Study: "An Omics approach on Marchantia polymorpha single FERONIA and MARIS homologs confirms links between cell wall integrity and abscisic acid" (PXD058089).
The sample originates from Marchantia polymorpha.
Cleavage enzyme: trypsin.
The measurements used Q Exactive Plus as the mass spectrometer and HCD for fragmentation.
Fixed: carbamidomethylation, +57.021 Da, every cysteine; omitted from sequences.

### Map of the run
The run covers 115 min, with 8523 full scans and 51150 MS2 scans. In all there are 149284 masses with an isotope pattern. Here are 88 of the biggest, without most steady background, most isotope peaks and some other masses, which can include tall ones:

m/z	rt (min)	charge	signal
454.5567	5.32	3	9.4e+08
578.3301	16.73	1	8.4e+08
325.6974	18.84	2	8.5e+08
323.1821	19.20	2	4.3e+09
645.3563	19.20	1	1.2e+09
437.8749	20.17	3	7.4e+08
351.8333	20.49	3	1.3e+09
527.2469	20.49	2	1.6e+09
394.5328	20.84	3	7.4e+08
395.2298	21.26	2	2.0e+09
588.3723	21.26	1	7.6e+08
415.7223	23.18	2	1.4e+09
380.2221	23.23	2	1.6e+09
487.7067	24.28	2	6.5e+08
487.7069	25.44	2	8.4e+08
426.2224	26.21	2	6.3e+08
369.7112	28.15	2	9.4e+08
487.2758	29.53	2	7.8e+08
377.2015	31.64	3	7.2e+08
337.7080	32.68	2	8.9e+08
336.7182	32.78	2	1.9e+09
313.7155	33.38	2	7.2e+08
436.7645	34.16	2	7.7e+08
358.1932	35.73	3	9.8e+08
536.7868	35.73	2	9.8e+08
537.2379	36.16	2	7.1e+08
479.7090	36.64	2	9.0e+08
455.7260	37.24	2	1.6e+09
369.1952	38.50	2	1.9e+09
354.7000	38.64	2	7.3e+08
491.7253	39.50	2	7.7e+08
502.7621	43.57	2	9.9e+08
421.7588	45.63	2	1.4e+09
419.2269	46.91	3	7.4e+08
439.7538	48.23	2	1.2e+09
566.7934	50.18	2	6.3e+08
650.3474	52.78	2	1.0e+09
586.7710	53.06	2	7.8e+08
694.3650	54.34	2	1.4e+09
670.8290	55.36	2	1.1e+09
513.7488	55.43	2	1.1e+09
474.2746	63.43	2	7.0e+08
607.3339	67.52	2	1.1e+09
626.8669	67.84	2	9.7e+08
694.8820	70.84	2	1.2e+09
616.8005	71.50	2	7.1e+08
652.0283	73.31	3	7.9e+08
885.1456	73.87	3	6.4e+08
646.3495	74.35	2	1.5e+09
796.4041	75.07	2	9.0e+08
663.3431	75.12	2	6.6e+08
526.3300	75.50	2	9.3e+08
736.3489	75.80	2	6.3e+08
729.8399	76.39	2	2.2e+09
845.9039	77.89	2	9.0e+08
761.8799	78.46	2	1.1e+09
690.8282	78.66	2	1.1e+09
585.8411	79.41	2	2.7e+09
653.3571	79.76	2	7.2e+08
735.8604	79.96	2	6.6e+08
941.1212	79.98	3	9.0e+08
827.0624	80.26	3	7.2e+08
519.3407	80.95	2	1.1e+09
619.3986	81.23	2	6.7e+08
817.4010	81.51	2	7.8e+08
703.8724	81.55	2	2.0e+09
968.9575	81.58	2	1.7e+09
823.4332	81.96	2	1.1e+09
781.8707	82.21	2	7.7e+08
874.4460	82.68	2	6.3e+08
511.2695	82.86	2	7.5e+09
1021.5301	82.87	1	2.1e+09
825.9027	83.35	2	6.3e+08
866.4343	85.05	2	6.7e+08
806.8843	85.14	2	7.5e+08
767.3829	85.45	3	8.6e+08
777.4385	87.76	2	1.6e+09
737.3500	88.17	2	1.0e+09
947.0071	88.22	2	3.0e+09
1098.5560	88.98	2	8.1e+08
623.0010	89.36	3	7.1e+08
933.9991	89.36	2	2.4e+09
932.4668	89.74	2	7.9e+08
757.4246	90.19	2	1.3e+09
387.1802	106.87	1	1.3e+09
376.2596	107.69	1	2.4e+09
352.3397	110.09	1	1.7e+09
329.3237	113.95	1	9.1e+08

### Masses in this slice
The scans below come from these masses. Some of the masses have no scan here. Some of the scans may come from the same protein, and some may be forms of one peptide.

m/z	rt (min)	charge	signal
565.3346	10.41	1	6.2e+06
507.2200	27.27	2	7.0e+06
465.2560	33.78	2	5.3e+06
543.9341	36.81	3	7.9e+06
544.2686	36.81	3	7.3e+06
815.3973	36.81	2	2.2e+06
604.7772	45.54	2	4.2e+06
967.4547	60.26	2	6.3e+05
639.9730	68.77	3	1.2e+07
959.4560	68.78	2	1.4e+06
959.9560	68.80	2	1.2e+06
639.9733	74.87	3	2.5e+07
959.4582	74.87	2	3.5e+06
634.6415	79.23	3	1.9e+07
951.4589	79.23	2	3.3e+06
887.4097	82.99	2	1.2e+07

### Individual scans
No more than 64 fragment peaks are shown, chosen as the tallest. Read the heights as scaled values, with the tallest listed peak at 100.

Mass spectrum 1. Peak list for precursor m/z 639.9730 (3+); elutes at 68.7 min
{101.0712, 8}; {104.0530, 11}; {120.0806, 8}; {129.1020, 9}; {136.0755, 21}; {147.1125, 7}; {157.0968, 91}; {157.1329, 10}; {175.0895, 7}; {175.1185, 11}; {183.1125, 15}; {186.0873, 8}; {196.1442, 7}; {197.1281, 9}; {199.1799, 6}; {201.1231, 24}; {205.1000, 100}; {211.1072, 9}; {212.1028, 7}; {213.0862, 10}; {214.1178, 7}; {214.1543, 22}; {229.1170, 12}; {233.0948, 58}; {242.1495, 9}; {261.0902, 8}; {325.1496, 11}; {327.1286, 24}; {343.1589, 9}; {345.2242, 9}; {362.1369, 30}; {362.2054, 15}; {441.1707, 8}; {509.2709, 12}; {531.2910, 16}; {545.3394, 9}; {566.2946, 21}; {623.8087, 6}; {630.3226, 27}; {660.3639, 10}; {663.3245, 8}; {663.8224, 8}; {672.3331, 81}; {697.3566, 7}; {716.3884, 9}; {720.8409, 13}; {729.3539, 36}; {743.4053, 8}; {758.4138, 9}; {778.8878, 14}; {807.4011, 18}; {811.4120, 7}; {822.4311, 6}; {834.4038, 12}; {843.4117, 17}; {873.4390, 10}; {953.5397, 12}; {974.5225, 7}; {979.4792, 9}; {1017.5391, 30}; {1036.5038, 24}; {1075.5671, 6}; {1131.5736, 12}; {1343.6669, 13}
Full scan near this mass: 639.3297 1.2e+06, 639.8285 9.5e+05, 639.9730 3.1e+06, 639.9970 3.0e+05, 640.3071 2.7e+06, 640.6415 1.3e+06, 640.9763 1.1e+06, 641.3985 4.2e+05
Ranked matches:
1) TMEVNPDNPIM[+15.9949]DELRK - confident
Annotation: 147.1125: y1 +K | 545.3394: y4 +ELR | 660.3639: y5 +D | 807.4011: y6 +M[+15.9949] | 1017.5391: y8 +PI | 509.2709: y8++ | 1131.5736: y9 +N | 566.2946: y9++ | 623.8087: y10++ +D | 1343.6669: y11 +P | 672.3331: y11++ | 729.3539: y12++ +N | 778.8878: y13++ +V | 843.4117: y14++ +E | 233.0948: b2 +TM | 362.1369: b3 +E | 129.1020: y1-H2O | 743.4053: y6-CH4SO | 953.5397: y8-CH4SO | 663.3245: y11-H2O++ | 663.8224: y11-NH3++ | 697.3566: y12-CH4SO++ | 720.8409: y12-NH3++ | 811.4120: y14-CH4SO++ | 834.4038: y14-H2O++ | 205.1000: a2 | 201.1231: int EV-CO | 211.1072: int EV-H2O | 212.1028: int NP | 213.0862: int PD | 214.1178: int VN | 229.1170: int EV | 261.0902: int ME | 325.1496: int EVN-H2O | 327.1286: int NPD | 343.1589: int EVN | 441.1707: int NPDN | 104.0530: immonium M
Looks chimeric with: QIYDNIADVAR [z=2] - 175.1185: y1 | 242.1495: b2 | 345.2242: y3 | 531.2910: y5 | 758.4138: y7 | 873.4390: y8 | 1036.5038: y9

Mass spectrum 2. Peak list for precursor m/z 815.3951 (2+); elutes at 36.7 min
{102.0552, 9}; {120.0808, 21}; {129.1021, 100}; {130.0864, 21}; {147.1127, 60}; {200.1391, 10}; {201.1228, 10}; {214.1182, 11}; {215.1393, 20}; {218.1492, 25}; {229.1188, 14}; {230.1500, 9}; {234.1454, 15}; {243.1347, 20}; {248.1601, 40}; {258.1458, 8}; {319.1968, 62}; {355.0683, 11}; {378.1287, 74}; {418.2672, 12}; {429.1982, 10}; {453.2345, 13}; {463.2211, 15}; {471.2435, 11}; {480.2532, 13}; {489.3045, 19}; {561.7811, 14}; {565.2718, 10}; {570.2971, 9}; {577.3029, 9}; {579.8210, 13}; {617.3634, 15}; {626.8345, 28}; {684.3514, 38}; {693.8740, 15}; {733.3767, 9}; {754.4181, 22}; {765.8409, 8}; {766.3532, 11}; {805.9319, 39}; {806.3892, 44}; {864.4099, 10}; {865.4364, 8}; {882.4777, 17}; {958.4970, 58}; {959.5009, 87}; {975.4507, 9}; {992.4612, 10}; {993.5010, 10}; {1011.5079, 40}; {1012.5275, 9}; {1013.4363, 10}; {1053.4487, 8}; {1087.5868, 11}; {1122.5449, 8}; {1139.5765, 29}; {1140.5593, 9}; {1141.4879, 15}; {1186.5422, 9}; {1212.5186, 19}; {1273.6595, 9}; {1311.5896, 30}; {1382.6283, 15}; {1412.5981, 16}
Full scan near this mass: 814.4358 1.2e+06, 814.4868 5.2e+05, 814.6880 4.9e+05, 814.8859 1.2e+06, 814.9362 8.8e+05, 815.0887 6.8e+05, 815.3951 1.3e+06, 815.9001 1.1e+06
Ranked matches:
1) FDDLQEQHQAVATK - confident
Annotation: 147.1127: y1 +K | 248.1601: y2 +T | 319.1968: y3 +A | 418.2672: y4 +V | 489.3045: y5 +A | 617.3634: y6 +Q | 754.4181: y7 +H | 882.4777: y8 +Q | 1139.5765: y10 +QE | 570.2971: y10++ | 626.8345: y11++ +L | 684.3514: y12++ +D | 378.1287: b3 +FDD | 1013.4363: b8 | 1141.4879: b9 +Q | 1212.5186: b10 +A | 1311.5896: b11 +V | 1382.6283: b12 +A | 129.1021: y1-H2O | 130.0864: y1-NH3 | 230.1500: y2-H2O | 993.5010: y9-H2O | 1122.5449: y10-NH3 | 561.7811: y10-NH3++ | 806.3892: parent-H2O++ | 201.1228: int DL-CO | 229.1188: int DL | 102.0552: immonium E | 120.0808: immonium F

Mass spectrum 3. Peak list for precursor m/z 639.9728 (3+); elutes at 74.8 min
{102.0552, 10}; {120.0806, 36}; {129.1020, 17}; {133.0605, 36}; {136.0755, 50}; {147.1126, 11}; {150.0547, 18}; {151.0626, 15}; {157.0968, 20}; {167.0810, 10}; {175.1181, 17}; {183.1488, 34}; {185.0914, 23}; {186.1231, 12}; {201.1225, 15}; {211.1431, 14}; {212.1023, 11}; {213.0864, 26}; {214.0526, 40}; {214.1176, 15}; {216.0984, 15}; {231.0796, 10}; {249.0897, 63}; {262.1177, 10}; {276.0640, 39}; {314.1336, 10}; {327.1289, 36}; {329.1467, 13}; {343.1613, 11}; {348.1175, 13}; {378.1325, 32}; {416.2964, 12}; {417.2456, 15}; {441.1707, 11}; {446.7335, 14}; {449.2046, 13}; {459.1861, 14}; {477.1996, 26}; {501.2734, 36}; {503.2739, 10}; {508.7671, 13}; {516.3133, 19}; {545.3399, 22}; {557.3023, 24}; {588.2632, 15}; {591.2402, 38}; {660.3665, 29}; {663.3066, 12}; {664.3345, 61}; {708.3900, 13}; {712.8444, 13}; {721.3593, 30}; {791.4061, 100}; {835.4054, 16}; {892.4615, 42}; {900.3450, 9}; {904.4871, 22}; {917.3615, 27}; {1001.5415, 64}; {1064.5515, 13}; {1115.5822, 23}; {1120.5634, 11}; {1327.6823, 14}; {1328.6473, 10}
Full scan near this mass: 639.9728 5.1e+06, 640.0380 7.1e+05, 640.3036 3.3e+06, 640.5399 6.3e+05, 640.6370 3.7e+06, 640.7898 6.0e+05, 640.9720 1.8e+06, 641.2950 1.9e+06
The same precursor as scan 1, but 6 min later. A modification may sit on another residue here, which would move the fragments between the two sites. Recurring here: that scan's y1, y4 and y5.
Ranked matches:
1) TM[+15.9949]EVNPDNPIMDELRK - confident
Annotation: 147.1126: y1 +K | 416.2964: y3 +LR | 545.3399: y4 +E | 660.3665: y5 +D | 791.4061: y6 +M | 904.4871: y7 +I | 1001.5415: y8 +P | 501.2734: y8++ | 1115.5822: y9 +N | 664.3345: y11++ +PD | 721.3593: y12++ +N | 835.4054: y14++ +EV | 249.0897: b2 +TM[+15.9949] | 378.1325: b3 +E | 477.1996: b4 +V | 591.2402: b5 +N | 917.3615: b8 +PDN | 129.1020: y1-H2O | 712.8444: y12-NH3++ | 185.0914: b2-CH4SO | 231.0796: b2-H2O | 314.1336: b3-CH4SO | 459.1861: b4-H2O | 900.3450: b8-NH3 | 449.2046: a4 | 183.1488: int PI-CO | 186.1231: int VN-CO | 211.1431: int PI | 212.1023: int NP | 213.0864: int PD | 214.1176: int VN | 327.1289: int NPD | 343.1613: int EVN | 441.1707: int NPDN | 102.0552: immonium E

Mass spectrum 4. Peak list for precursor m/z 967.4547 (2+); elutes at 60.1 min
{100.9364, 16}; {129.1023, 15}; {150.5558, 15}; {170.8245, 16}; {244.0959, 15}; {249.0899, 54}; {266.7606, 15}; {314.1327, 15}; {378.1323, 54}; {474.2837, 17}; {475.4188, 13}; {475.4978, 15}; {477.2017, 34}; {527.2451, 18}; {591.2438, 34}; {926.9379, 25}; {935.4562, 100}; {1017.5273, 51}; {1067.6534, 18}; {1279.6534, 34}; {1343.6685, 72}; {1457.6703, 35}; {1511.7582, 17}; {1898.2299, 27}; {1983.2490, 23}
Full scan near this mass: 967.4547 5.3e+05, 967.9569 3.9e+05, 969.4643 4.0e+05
Relative to scan 1, the neutral mass is about 16.00 Da heavier. Shared peaks include scan 1's y11. Shifted by that mass: that scan's b2 to 249.0899, b3 to 378.1323.
Ranked matches:
1) TM[+15.9949]EVNPDNPIM[+15.9949]DELRK - probable
Annotation: 1343.6685: y11 | 249.0899: b2 +TM[+15.9949] | 378.1323: b3 +E | 477.2017: b4 +V | 591.2438: b5 +N | 129.1023: y1-H2O | 314.1327: b3-CH4SO | 527.2451: b5-CH4SO | 935.4562: parent-CH4SO++

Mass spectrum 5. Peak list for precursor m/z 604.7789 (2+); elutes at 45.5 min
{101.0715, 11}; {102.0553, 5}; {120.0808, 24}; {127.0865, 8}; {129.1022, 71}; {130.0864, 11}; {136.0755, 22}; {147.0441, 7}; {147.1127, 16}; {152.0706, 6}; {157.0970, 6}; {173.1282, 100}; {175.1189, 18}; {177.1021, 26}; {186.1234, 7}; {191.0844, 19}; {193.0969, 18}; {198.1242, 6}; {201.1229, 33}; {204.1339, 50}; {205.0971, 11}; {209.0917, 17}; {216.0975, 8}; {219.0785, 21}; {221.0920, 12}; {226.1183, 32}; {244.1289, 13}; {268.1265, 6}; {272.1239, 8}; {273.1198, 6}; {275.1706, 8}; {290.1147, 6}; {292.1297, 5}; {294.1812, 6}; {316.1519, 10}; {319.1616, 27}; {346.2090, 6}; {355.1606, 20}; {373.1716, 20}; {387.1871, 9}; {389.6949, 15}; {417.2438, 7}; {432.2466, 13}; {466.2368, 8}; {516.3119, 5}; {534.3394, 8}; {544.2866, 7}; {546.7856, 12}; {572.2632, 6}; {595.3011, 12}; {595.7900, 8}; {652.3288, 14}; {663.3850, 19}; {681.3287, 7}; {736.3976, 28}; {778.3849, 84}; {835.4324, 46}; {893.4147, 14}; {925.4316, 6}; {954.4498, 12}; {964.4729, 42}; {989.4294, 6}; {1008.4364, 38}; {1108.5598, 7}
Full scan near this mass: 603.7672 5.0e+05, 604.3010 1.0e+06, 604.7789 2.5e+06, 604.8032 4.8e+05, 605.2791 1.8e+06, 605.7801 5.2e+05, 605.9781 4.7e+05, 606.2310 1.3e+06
Ranked matches:
1) SLDDPNTFGSR - confident
Annotation: 175.1189: y1 +R | 466.2368: y4 +FGS | 681.3287: y6 +NT | 778.3849: y7 +P | 389.6949: y7++ | 893.4147: y8 +D | 1008.4364: y9 +D | 201.1229: b2 +SL | 316.1519: b3 +D | 173.1282: a2 | 292.1297: int FGS | 120.0808: immonium F

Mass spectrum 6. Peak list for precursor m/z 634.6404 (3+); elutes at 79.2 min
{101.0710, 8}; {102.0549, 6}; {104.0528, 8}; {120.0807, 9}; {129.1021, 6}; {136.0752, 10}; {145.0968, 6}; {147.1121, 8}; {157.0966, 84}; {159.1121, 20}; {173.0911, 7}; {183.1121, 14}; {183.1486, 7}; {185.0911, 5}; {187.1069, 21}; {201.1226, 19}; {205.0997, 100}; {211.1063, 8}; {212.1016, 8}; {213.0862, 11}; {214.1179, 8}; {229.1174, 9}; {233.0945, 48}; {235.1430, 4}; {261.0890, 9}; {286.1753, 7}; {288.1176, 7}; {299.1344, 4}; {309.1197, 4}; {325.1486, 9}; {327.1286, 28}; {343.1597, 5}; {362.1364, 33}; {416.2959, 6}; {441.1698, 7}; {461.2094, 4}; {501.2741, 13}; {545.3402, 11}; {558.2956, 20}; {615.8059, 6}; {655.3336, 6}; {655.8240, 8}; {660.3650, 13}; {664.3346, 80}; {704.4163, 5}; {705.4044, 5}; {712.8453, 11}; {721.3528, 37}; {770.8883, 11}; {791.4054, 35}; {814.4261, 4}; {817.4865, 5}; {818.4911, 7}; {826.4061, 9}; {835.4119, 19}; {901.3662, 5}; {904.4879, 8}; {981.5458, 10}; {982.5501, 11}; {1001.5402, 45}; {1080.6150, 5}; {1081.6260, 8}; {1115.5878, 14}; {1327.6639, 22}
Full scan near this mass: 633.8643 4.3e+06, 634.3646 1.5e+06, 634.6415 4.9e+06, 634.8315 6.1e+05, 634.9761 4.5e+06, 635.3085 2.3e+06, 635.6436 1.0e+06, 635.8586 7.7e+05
Compared with scan 3, this peptide measures about 16.00 Da lighter. Recurring here: scan 3's y6, y7, y8, y8++, y9, y11++, y12++ and y14++. Moved by the same mass: that scan's b2 to 233.0945, b3 to 362.1364, b4 to 461.2094, b8 to 901.3662.
Ranked matches:
1) TMEVNPDNPIMDELRK - confident
Annotation: 147.1121: y1 +K | 416.2959: y3 +LR | 545.3402: y4 +E | 660.3650: y5 +D | 791.4054: y6 +M | 904.4879: y7 +I | 1001.5402: y8 +P | 501.2741: y8++ | 1115.5878: y9 +N | 558.2956: y9++ | 615.8059: y10++ +D | 1327.6639: y11 +P | 664.3346: y11++ | 721.3528: y12++ +N | 770.8883: y13++ +V | 835.4119: y14++ +E | 233.0945: b2 +TM | 362.1364: b3 +E | 461.2094: b4 +V | 901.3662: b8 | 129.1021: y1-H2O | 655.3336: y11-H2O++ | 655.8240: y11-NH3++ | 712.8453: y12-NH3++ | 826.4061: y14-H2O++ | 205.0997: a2 | 185.0911: int PD-CO | 201.1226: int EV-CO | 211.1063: int EV-H2O | 212.1016: int NP | 213.0862: int PD | 214.1179: int VN | 229.1174: int EV | 261.0890: int ME | 325.1486: int EVN-H2O | 327.1286: int NPD | 343.1597: int EVN | 441.1698: int NPDN | 102.0549: immonium E | 104.0528: immonium M

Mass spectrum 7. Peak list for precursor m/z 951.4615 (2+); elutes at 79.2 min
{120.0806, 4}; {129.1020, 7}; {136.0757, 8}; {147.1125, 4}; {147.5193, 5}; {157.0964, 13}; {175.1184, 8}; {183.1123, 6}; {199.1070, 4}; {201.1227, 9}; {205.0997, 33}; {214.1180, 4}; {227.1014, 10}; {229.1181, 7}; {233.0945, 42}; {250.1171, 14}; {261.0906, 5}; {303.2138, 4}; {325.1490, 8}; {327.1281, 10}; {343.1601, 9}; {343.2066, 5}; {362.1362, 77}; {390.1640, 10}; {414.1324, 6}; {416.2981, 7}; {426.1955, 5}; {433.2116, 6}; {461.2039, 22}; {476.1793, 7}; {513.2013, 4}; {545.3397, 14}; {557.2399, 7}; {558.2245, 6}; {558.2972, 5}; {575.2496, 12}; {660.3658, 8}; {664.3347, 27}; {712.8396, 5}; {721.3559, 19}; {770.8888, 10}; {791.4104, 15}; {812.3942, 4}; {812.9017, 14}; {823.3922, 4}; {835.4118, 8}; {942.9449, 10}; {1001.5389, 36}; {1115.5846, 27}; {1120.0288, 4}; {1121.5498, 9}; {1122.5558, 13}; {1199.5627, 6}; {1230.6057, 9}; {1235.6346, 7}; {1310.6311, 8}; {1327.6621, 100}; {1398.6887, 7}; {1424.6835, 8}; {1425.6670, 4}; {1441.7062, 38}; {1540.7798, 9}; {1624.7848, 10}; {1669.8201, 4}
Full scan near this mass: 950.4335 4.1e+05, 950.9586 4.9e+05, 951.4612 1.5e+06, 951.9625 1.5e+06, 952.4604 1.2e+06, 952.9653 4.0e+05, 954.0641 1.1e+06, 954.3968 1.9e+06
The same neutral mass as scan 6, in a different charge state and at about the same time. Shared peaks include that scan's y8, y9, y9++, y11, y11++, y12++, y13++ and y14++.
Ranked matches:
1) TMEVNPDNPIMDELRK - confident
Annotation: 147.1125: y1 +K | 303.2138: y2 +R | 416.2981: y3 +L | 545.3397: y4 +E | 660.3658: y5 +D | 791.4104: y6 +M | 1001.5389: y8 +PI | 1115.5846: y9 +N | 558.2972: y9++ | 1230.6057: y10 +D | 1327.6621: y11 +P | 664.3347: y11++ | 1441.7062: y12 +N | 721.3559: y12++ | 1540.7798: y13 +V | 770.8888: y13++ | 1669.8201: y14 +E | 835.4118: y14++ | 233.0945: b2 +TM | 362.1362: b3 +E | 461.2039: b4 +V | 575.2496: b5 +N | 129.1020: y1-H2O | 1310.6311: y11-NH3 | 1424.6835: y12-NH3 | 712.8396: y12-NH3++ | 557.2399: b5-H2O | 558.2245: b5-NH3 | 205.0997: a2 | 433.2116: a4 | 942.9449: parent-NH3++ | 201.1227: int EV-CO | 214.1180: int VN | 229.1181: int EV | 261.0906: int ME | 325.1490: int EVN-H2O | 327.1281: int NPD | 343.1601: int EVN | 426.1955: int VNPD

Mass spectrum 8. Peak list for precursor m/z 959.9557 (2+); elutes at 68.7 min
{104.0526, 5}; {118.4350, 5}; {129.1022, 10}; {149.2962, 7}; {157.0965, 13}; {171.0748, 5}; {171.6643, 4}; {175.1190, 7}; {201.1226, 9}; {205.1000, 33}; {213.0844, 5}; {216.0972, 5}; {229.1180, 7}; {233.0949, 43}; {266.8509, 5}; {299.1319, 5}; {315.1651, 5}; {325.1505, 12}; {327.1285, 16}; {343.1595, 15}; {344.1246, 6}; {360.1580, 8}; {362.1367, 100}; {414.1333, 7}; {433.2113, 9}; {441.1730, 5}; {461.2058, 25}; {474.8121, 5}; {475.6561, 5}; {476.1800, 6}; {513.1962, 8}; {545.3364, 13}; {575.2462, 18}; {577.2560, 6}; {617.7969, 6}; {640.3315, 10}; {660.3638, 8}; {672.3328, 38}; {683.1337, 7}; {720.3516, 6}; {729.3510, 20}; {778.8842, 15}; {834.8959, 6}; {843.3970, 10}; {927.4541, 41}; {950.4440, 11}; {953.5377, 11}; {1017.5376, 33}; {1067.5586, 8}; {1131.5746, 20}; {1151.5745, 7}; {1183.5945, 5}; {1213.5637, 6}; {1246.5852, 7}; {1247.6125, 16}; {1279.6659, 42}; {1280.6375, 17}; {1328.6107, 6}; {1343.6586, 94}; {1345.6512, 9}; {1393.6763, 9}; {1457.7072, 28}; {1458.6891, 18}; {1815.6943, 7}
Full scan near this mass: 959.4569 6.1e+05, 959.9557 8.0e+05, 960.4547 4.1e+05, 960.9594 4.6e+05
Ranked matches:
1) TMEVNPDNPIM[+15.9949]DELRK as its M+1 isotope - confident
Annotation: 545.3364: y4 | 660.3638: y5 +D | 1017.5376: y8 +PIM[+15.9949] | 1131.5746: y9 +N | 1246.5852: y10 +D | 1343.6586: y11 +P | 672.3328: y11++ | 1457.7072: y12 +N | 729.3510: y12++ | 778.8842: y13++ +V | 843.3970: y14++ +E | 233.0949: b2 +TM | 362.1367: b3 +E | 461.2058: b4 +V | 575.2462: b5 +N | 129.1022: y1-H2O | 953.5377: y8-CH4SO | 640.3315: y11-CH4SO++ | 720.3516: y12-H2O++ | 834.8959: y14-NH3++ | 344.1246: b3-H2O | 205.1000: a2 | 433.2113: a4 | 927.4541: parent-CH4SO++ | 950.4440: parent-H2O++ | 201.1226: int EV-CO | 213.0844: int PD | 229.1180: int EV | 325.1505: int EVN-H2O | 327.1285: int NPD | 343.1595: int EVN | 360.1580: int MEV | 441.1730: int NPDN | 104.0526: immonium M

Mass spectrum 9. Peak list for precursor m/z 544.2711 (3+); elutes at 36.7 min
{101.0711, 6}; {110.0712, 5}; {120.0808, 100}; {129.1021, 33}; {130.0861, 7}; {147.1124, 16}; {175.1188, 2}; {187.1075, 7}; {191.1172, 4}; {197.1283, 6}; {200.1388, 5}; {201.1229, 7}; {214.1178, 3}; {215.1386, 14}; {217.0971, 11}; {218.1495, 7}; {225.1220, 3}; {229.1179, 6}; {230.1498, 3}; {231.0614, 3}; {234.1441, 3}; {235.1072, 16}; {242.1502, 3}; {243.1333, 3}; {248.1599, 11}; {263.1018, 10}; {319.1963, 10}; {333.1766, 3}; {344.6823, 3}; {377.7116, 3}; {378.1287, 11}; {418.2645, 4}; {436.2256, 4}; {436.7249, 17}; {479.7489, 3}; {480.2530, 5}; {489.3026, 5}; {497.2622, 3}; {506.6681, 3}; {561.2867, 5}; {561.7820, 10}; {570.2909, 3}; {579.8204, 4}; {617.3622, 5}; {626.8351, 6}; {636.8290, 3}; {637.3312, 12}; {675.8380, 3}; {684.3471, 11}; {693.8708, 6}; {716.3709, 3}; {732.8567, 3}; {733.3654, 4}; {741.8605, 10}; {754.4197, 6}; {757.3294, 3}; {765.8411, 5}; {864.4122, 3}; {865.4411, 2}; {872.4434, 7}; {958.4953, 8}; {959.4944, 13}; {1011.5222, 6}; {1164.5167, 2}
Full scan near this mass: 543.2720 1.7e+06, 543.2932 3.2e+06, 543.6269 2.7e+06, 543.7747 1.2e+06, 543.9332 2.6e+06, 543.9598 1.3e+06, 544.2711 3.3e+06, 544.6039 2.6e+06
Ranked matches:
1) FDDLQEQHQAVATK as its M+1 isotope - probable
Annotation: 147.1124: y1 +K | 248.1599: y2 +T | 319.1963: y3 +A | 418.2645: y4 +V | 489.3026: y5 +A | 617.3622: y6 +Q | 754.4197: y7 +H | 377.7116: y7++ | 1011.5222: y9 +EQ | 570.2909: y10++ +Q | 626.8351: y11++ +L | 684.3471: y12++ +D | 741.8605: y13++ +D | 263.1018: b2 +FD | 378.1287: b3 +D | 129.1021: y1-H2O | 130.0861: y1-NH3 | 230.1498: y2-H2O | 201.1229: y4-NH3++ | 497.2622: y9-H2O++ | 561.2867: y10-H2O++ | 561.7820: y10-NH3++ | 675.8380: y12-NH3++ | 732.8567: y13-H2O++ | 235.1072: a2 | 229.1179: int DL | 231.0614: int DD | 242.1502: int LQ | 101.0711: immonium Q | 110.0712: immonium H | 120.0808: immonium F

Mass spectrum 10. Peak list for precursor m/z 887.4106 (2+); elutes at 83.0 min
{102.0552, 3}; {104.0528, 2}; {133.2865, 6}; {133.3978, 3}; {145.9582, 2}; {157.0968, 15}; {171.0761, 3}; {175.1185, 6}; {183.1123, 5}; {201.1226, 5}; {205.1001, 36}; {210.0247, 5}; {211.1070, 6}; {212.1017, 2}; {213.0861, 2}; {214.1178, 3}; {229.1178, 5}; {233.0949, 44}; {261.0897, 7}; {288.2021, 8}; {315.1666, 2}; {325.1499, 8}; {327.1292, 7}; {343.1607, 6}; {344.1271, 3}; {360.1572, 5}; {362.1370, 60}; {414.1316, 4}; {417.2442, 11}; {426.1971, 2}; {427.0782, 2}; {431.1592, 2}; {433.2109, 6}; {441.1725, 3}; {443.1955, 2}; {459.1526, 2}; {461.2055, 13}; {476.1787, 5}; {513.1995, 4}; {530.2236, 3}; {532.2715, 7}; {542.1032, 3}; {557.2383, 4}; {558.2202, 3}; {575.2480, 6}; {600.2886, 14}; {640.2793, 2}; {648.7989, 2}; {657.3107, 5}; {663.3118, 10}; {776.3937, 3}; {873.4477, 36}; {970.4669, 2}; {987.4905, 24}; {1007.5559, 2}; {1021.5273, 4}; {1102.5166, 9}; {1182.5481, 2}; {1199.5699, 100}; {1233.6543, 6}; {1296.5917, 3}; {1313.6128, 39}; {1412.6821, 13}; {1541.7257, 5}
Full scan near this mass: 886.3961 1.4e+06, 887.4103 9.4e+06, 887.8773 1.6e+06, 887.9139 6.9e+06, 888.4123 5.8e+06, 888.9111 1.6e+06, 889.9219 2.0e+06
Against scan 6, the neutral mass is about 128.09 Da lighter. Shared peaks include that scan's b2, b3 and b4. Moved by the same mass: that scan's y3 to 288.2021 (y2 here), y4 to 417.2442 (y3 here), y5 to 532.2715 (y4 here), y6 to 663.3118 (y5 here), y7 to 776.3937 (y6 here).
Ranked matches:
1) TMEVNPDNPIMDELR - confident
Annotation: 175.1185: y1 +R | 288.2021: y2 +L | 417.2442: y3 +E | 532.2715: y4 +D | 663.3118: y5 +M | 776.3937: y6 +I | 873.4477: y7 +P | 987.4905: y8 +N | 1102.5166: y9 +D | 1199.5699: y10 +P | 600.2886: y10++ | 1313.6128: y11 +N | 657.3107: y11++ | 1412.6821: y12 +V | 1541.7257: y13 +E | 233.0949: b2 +TM | 362.1370: b3 +E | 461.2055: b4 +V | 575.2480: b5 +N | 970.4669: y8-NH3 | 1182.5481: y10-NH3 | 1296.5917: y11-NH3 | 648.7989: y11-NH3++ | 344.1271: b3-H2O | 443.1955: b4-H2O | 557.2383: b5-H2O | 558.2202: b5-NH3 | 205.1001: a2 | 433.2109: a4 | 201.1226: int EV-CO | 211.1070: int EV-H2O | 212.1017: int NP | 213.0861: int PD | 214.1178: int VN | 229.1178: int EV | 261.0897: int ME | 325.1499: int EVN-H2O | 327.1292: int NPD | 343.1607: int EVN | 360.1572: int MEV | 426.1971: int VNPD | 441.1725: int NPDN | 102.0552: immonium E | 104.0528: immonium M

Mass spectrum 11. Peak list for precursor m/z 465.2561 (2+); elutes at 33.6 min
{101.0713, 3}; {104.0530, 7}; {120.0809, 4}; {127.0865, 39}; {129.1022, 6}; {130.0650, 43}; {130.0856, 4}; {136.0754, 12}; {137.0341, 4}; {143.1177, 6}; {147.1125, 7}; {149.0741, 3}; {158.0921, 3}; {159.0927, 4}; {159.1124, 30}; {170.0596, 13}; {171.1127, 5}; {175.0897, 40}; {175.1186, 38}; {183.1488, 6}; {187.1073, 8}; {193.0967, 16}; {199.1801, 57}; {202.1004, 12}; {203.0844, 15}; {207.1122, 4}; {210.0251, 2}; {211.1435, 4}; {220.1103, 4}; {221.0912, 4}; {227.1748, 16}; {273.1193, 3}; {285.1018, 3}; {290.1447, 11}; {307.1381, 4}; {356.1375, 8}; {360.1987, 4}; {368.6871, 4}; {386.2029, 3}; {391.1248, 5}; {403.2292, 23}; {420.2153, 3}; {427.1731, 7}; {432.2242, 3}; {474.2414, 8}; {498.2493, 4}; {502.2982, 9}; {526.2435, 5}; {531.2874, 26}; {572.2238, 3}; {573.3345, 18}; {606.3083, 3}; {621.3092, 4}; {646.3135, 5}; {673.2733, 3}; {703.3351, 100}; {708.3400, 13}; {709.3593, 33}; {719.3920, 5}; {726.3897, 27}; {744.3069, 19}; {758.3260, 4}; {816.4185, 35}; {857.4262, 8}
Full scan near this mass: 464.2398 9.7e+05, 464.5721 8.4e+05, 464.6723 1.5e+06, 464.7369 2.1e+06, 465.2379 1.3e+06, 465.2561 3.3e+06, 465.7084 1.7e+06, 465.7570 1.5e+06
Ranked matches:
1) ILGDVQER - confident
Annotation: 175.1186: y1 +R | 531.2874: y4 +VQE | 646.3135: y5 +D | 703.3351: y6 +G | 816.4185: y7 +L | 227.1748: b2 +IL | 158.0921: y1-NH3 | 199.1801: a2 | 101.0713: immonium Q
Looks chimeric with: AM[+15.9949]HAVIDR [z=2] - 290.1447: y2 | 356.1375: b3 | 403.2292: y3 | 427.1731: b4 | 502.2982: y4 | 526.2435: b5 | 573.3345: y5 | 857.4262: y7

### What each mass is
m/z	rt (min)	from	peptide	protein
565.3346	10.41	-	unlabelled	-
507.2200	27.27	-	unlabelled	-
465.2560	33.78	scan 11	ILGDVQER	Conserved oligomeric Golgi complex subunit 3 (A0A176VZ63)
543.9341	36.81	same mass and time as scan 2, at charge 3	FDDLQEQHQAVATK	Conserved oligomeric Golgi complex subunit 3 (A0A176VZ63)
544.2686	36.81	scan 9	FDDLQEQHQAVATK as its M+1 isotope	Conserved oligomeric Golgi complex subunit 3 (A0A176VZ63)
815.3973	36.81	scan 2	FDDLQEQHQAVATK	Conserved oligomeric Golgi complex subunit 3 (A0A176VZ63)
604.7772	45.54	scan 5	SLDDPNTFGSR	Histidine kinase/HSP90-like ATPase domain-containing protein (A0A176WK91)
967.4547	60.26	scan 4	TM[+15.9949]EVNPDNPIM[+15.9949]DELRK	Histidine kinase/HSP90-like ATPase domain-containing protein (A0A176WK91)
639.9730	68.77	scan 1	TMEVNPDNPIM[+15.9949]DELRK	Histidine kinase/HSP90-like ATPase domain-containing protein (A0A176WK91)
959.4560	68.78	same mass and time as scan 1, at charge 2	TMEVNPDNPIM[+15.9949]DELRK	Histidine kinase/HSP90-like ATPase domain-containing protein (A0A176WK91)
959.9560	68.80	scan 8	TMEVNPDNPIM[+15.9949]DELRK as its M+1 isotope	Histidine kinase/HSP90-like ATPase domain-containing protein (A0A176WK91)
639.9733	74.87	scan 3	TM[+15.9949]EVNPDNPIMDELRK	Histidine kinase/HSP90-like ATPase domain-containing protein (A0A176WK91)
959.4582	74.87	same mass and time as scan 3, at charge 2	TM[+15.9949]EVNPDNPIMDELRK	Histidine kinase/HSP90-like ATPase domain-containing protein (A0A176WK91)
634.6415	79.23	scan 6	TMEVNPDNPIMDELRK	Histidine kinase/HSP90-like ATPase domain-containing protein (A0A176WK91)
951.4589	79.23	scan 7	TMEVNPDNPIMDELRK	Histidine kinase/HSP90-like ATPase domain-containing protein (A0A176WK91)
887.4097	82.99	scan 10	TMEVNPDNPIMDELR	Histidine kinase/HSP90-like ATPase domain-containing protein (A0A176WK91)

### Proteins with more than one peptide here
- Scans 1, 3, 4, 5, 6, 7, 8 and 10: 3 peptides of Histidine kinase/HSP90-like ATPase domain-containing protein (AXG93_4689s1050, A0A176WK91). These scans cover residues 608-623 and 652-662 of its 703 residues.
- Scans 2, 9 and 11: 2 peptides of Conserved oligomeric Golgi complex subunit 3 (AXG93_4022s1100, A0A176VZ63). These scans cover residues 78-91 and 386-393 of its 720 residues.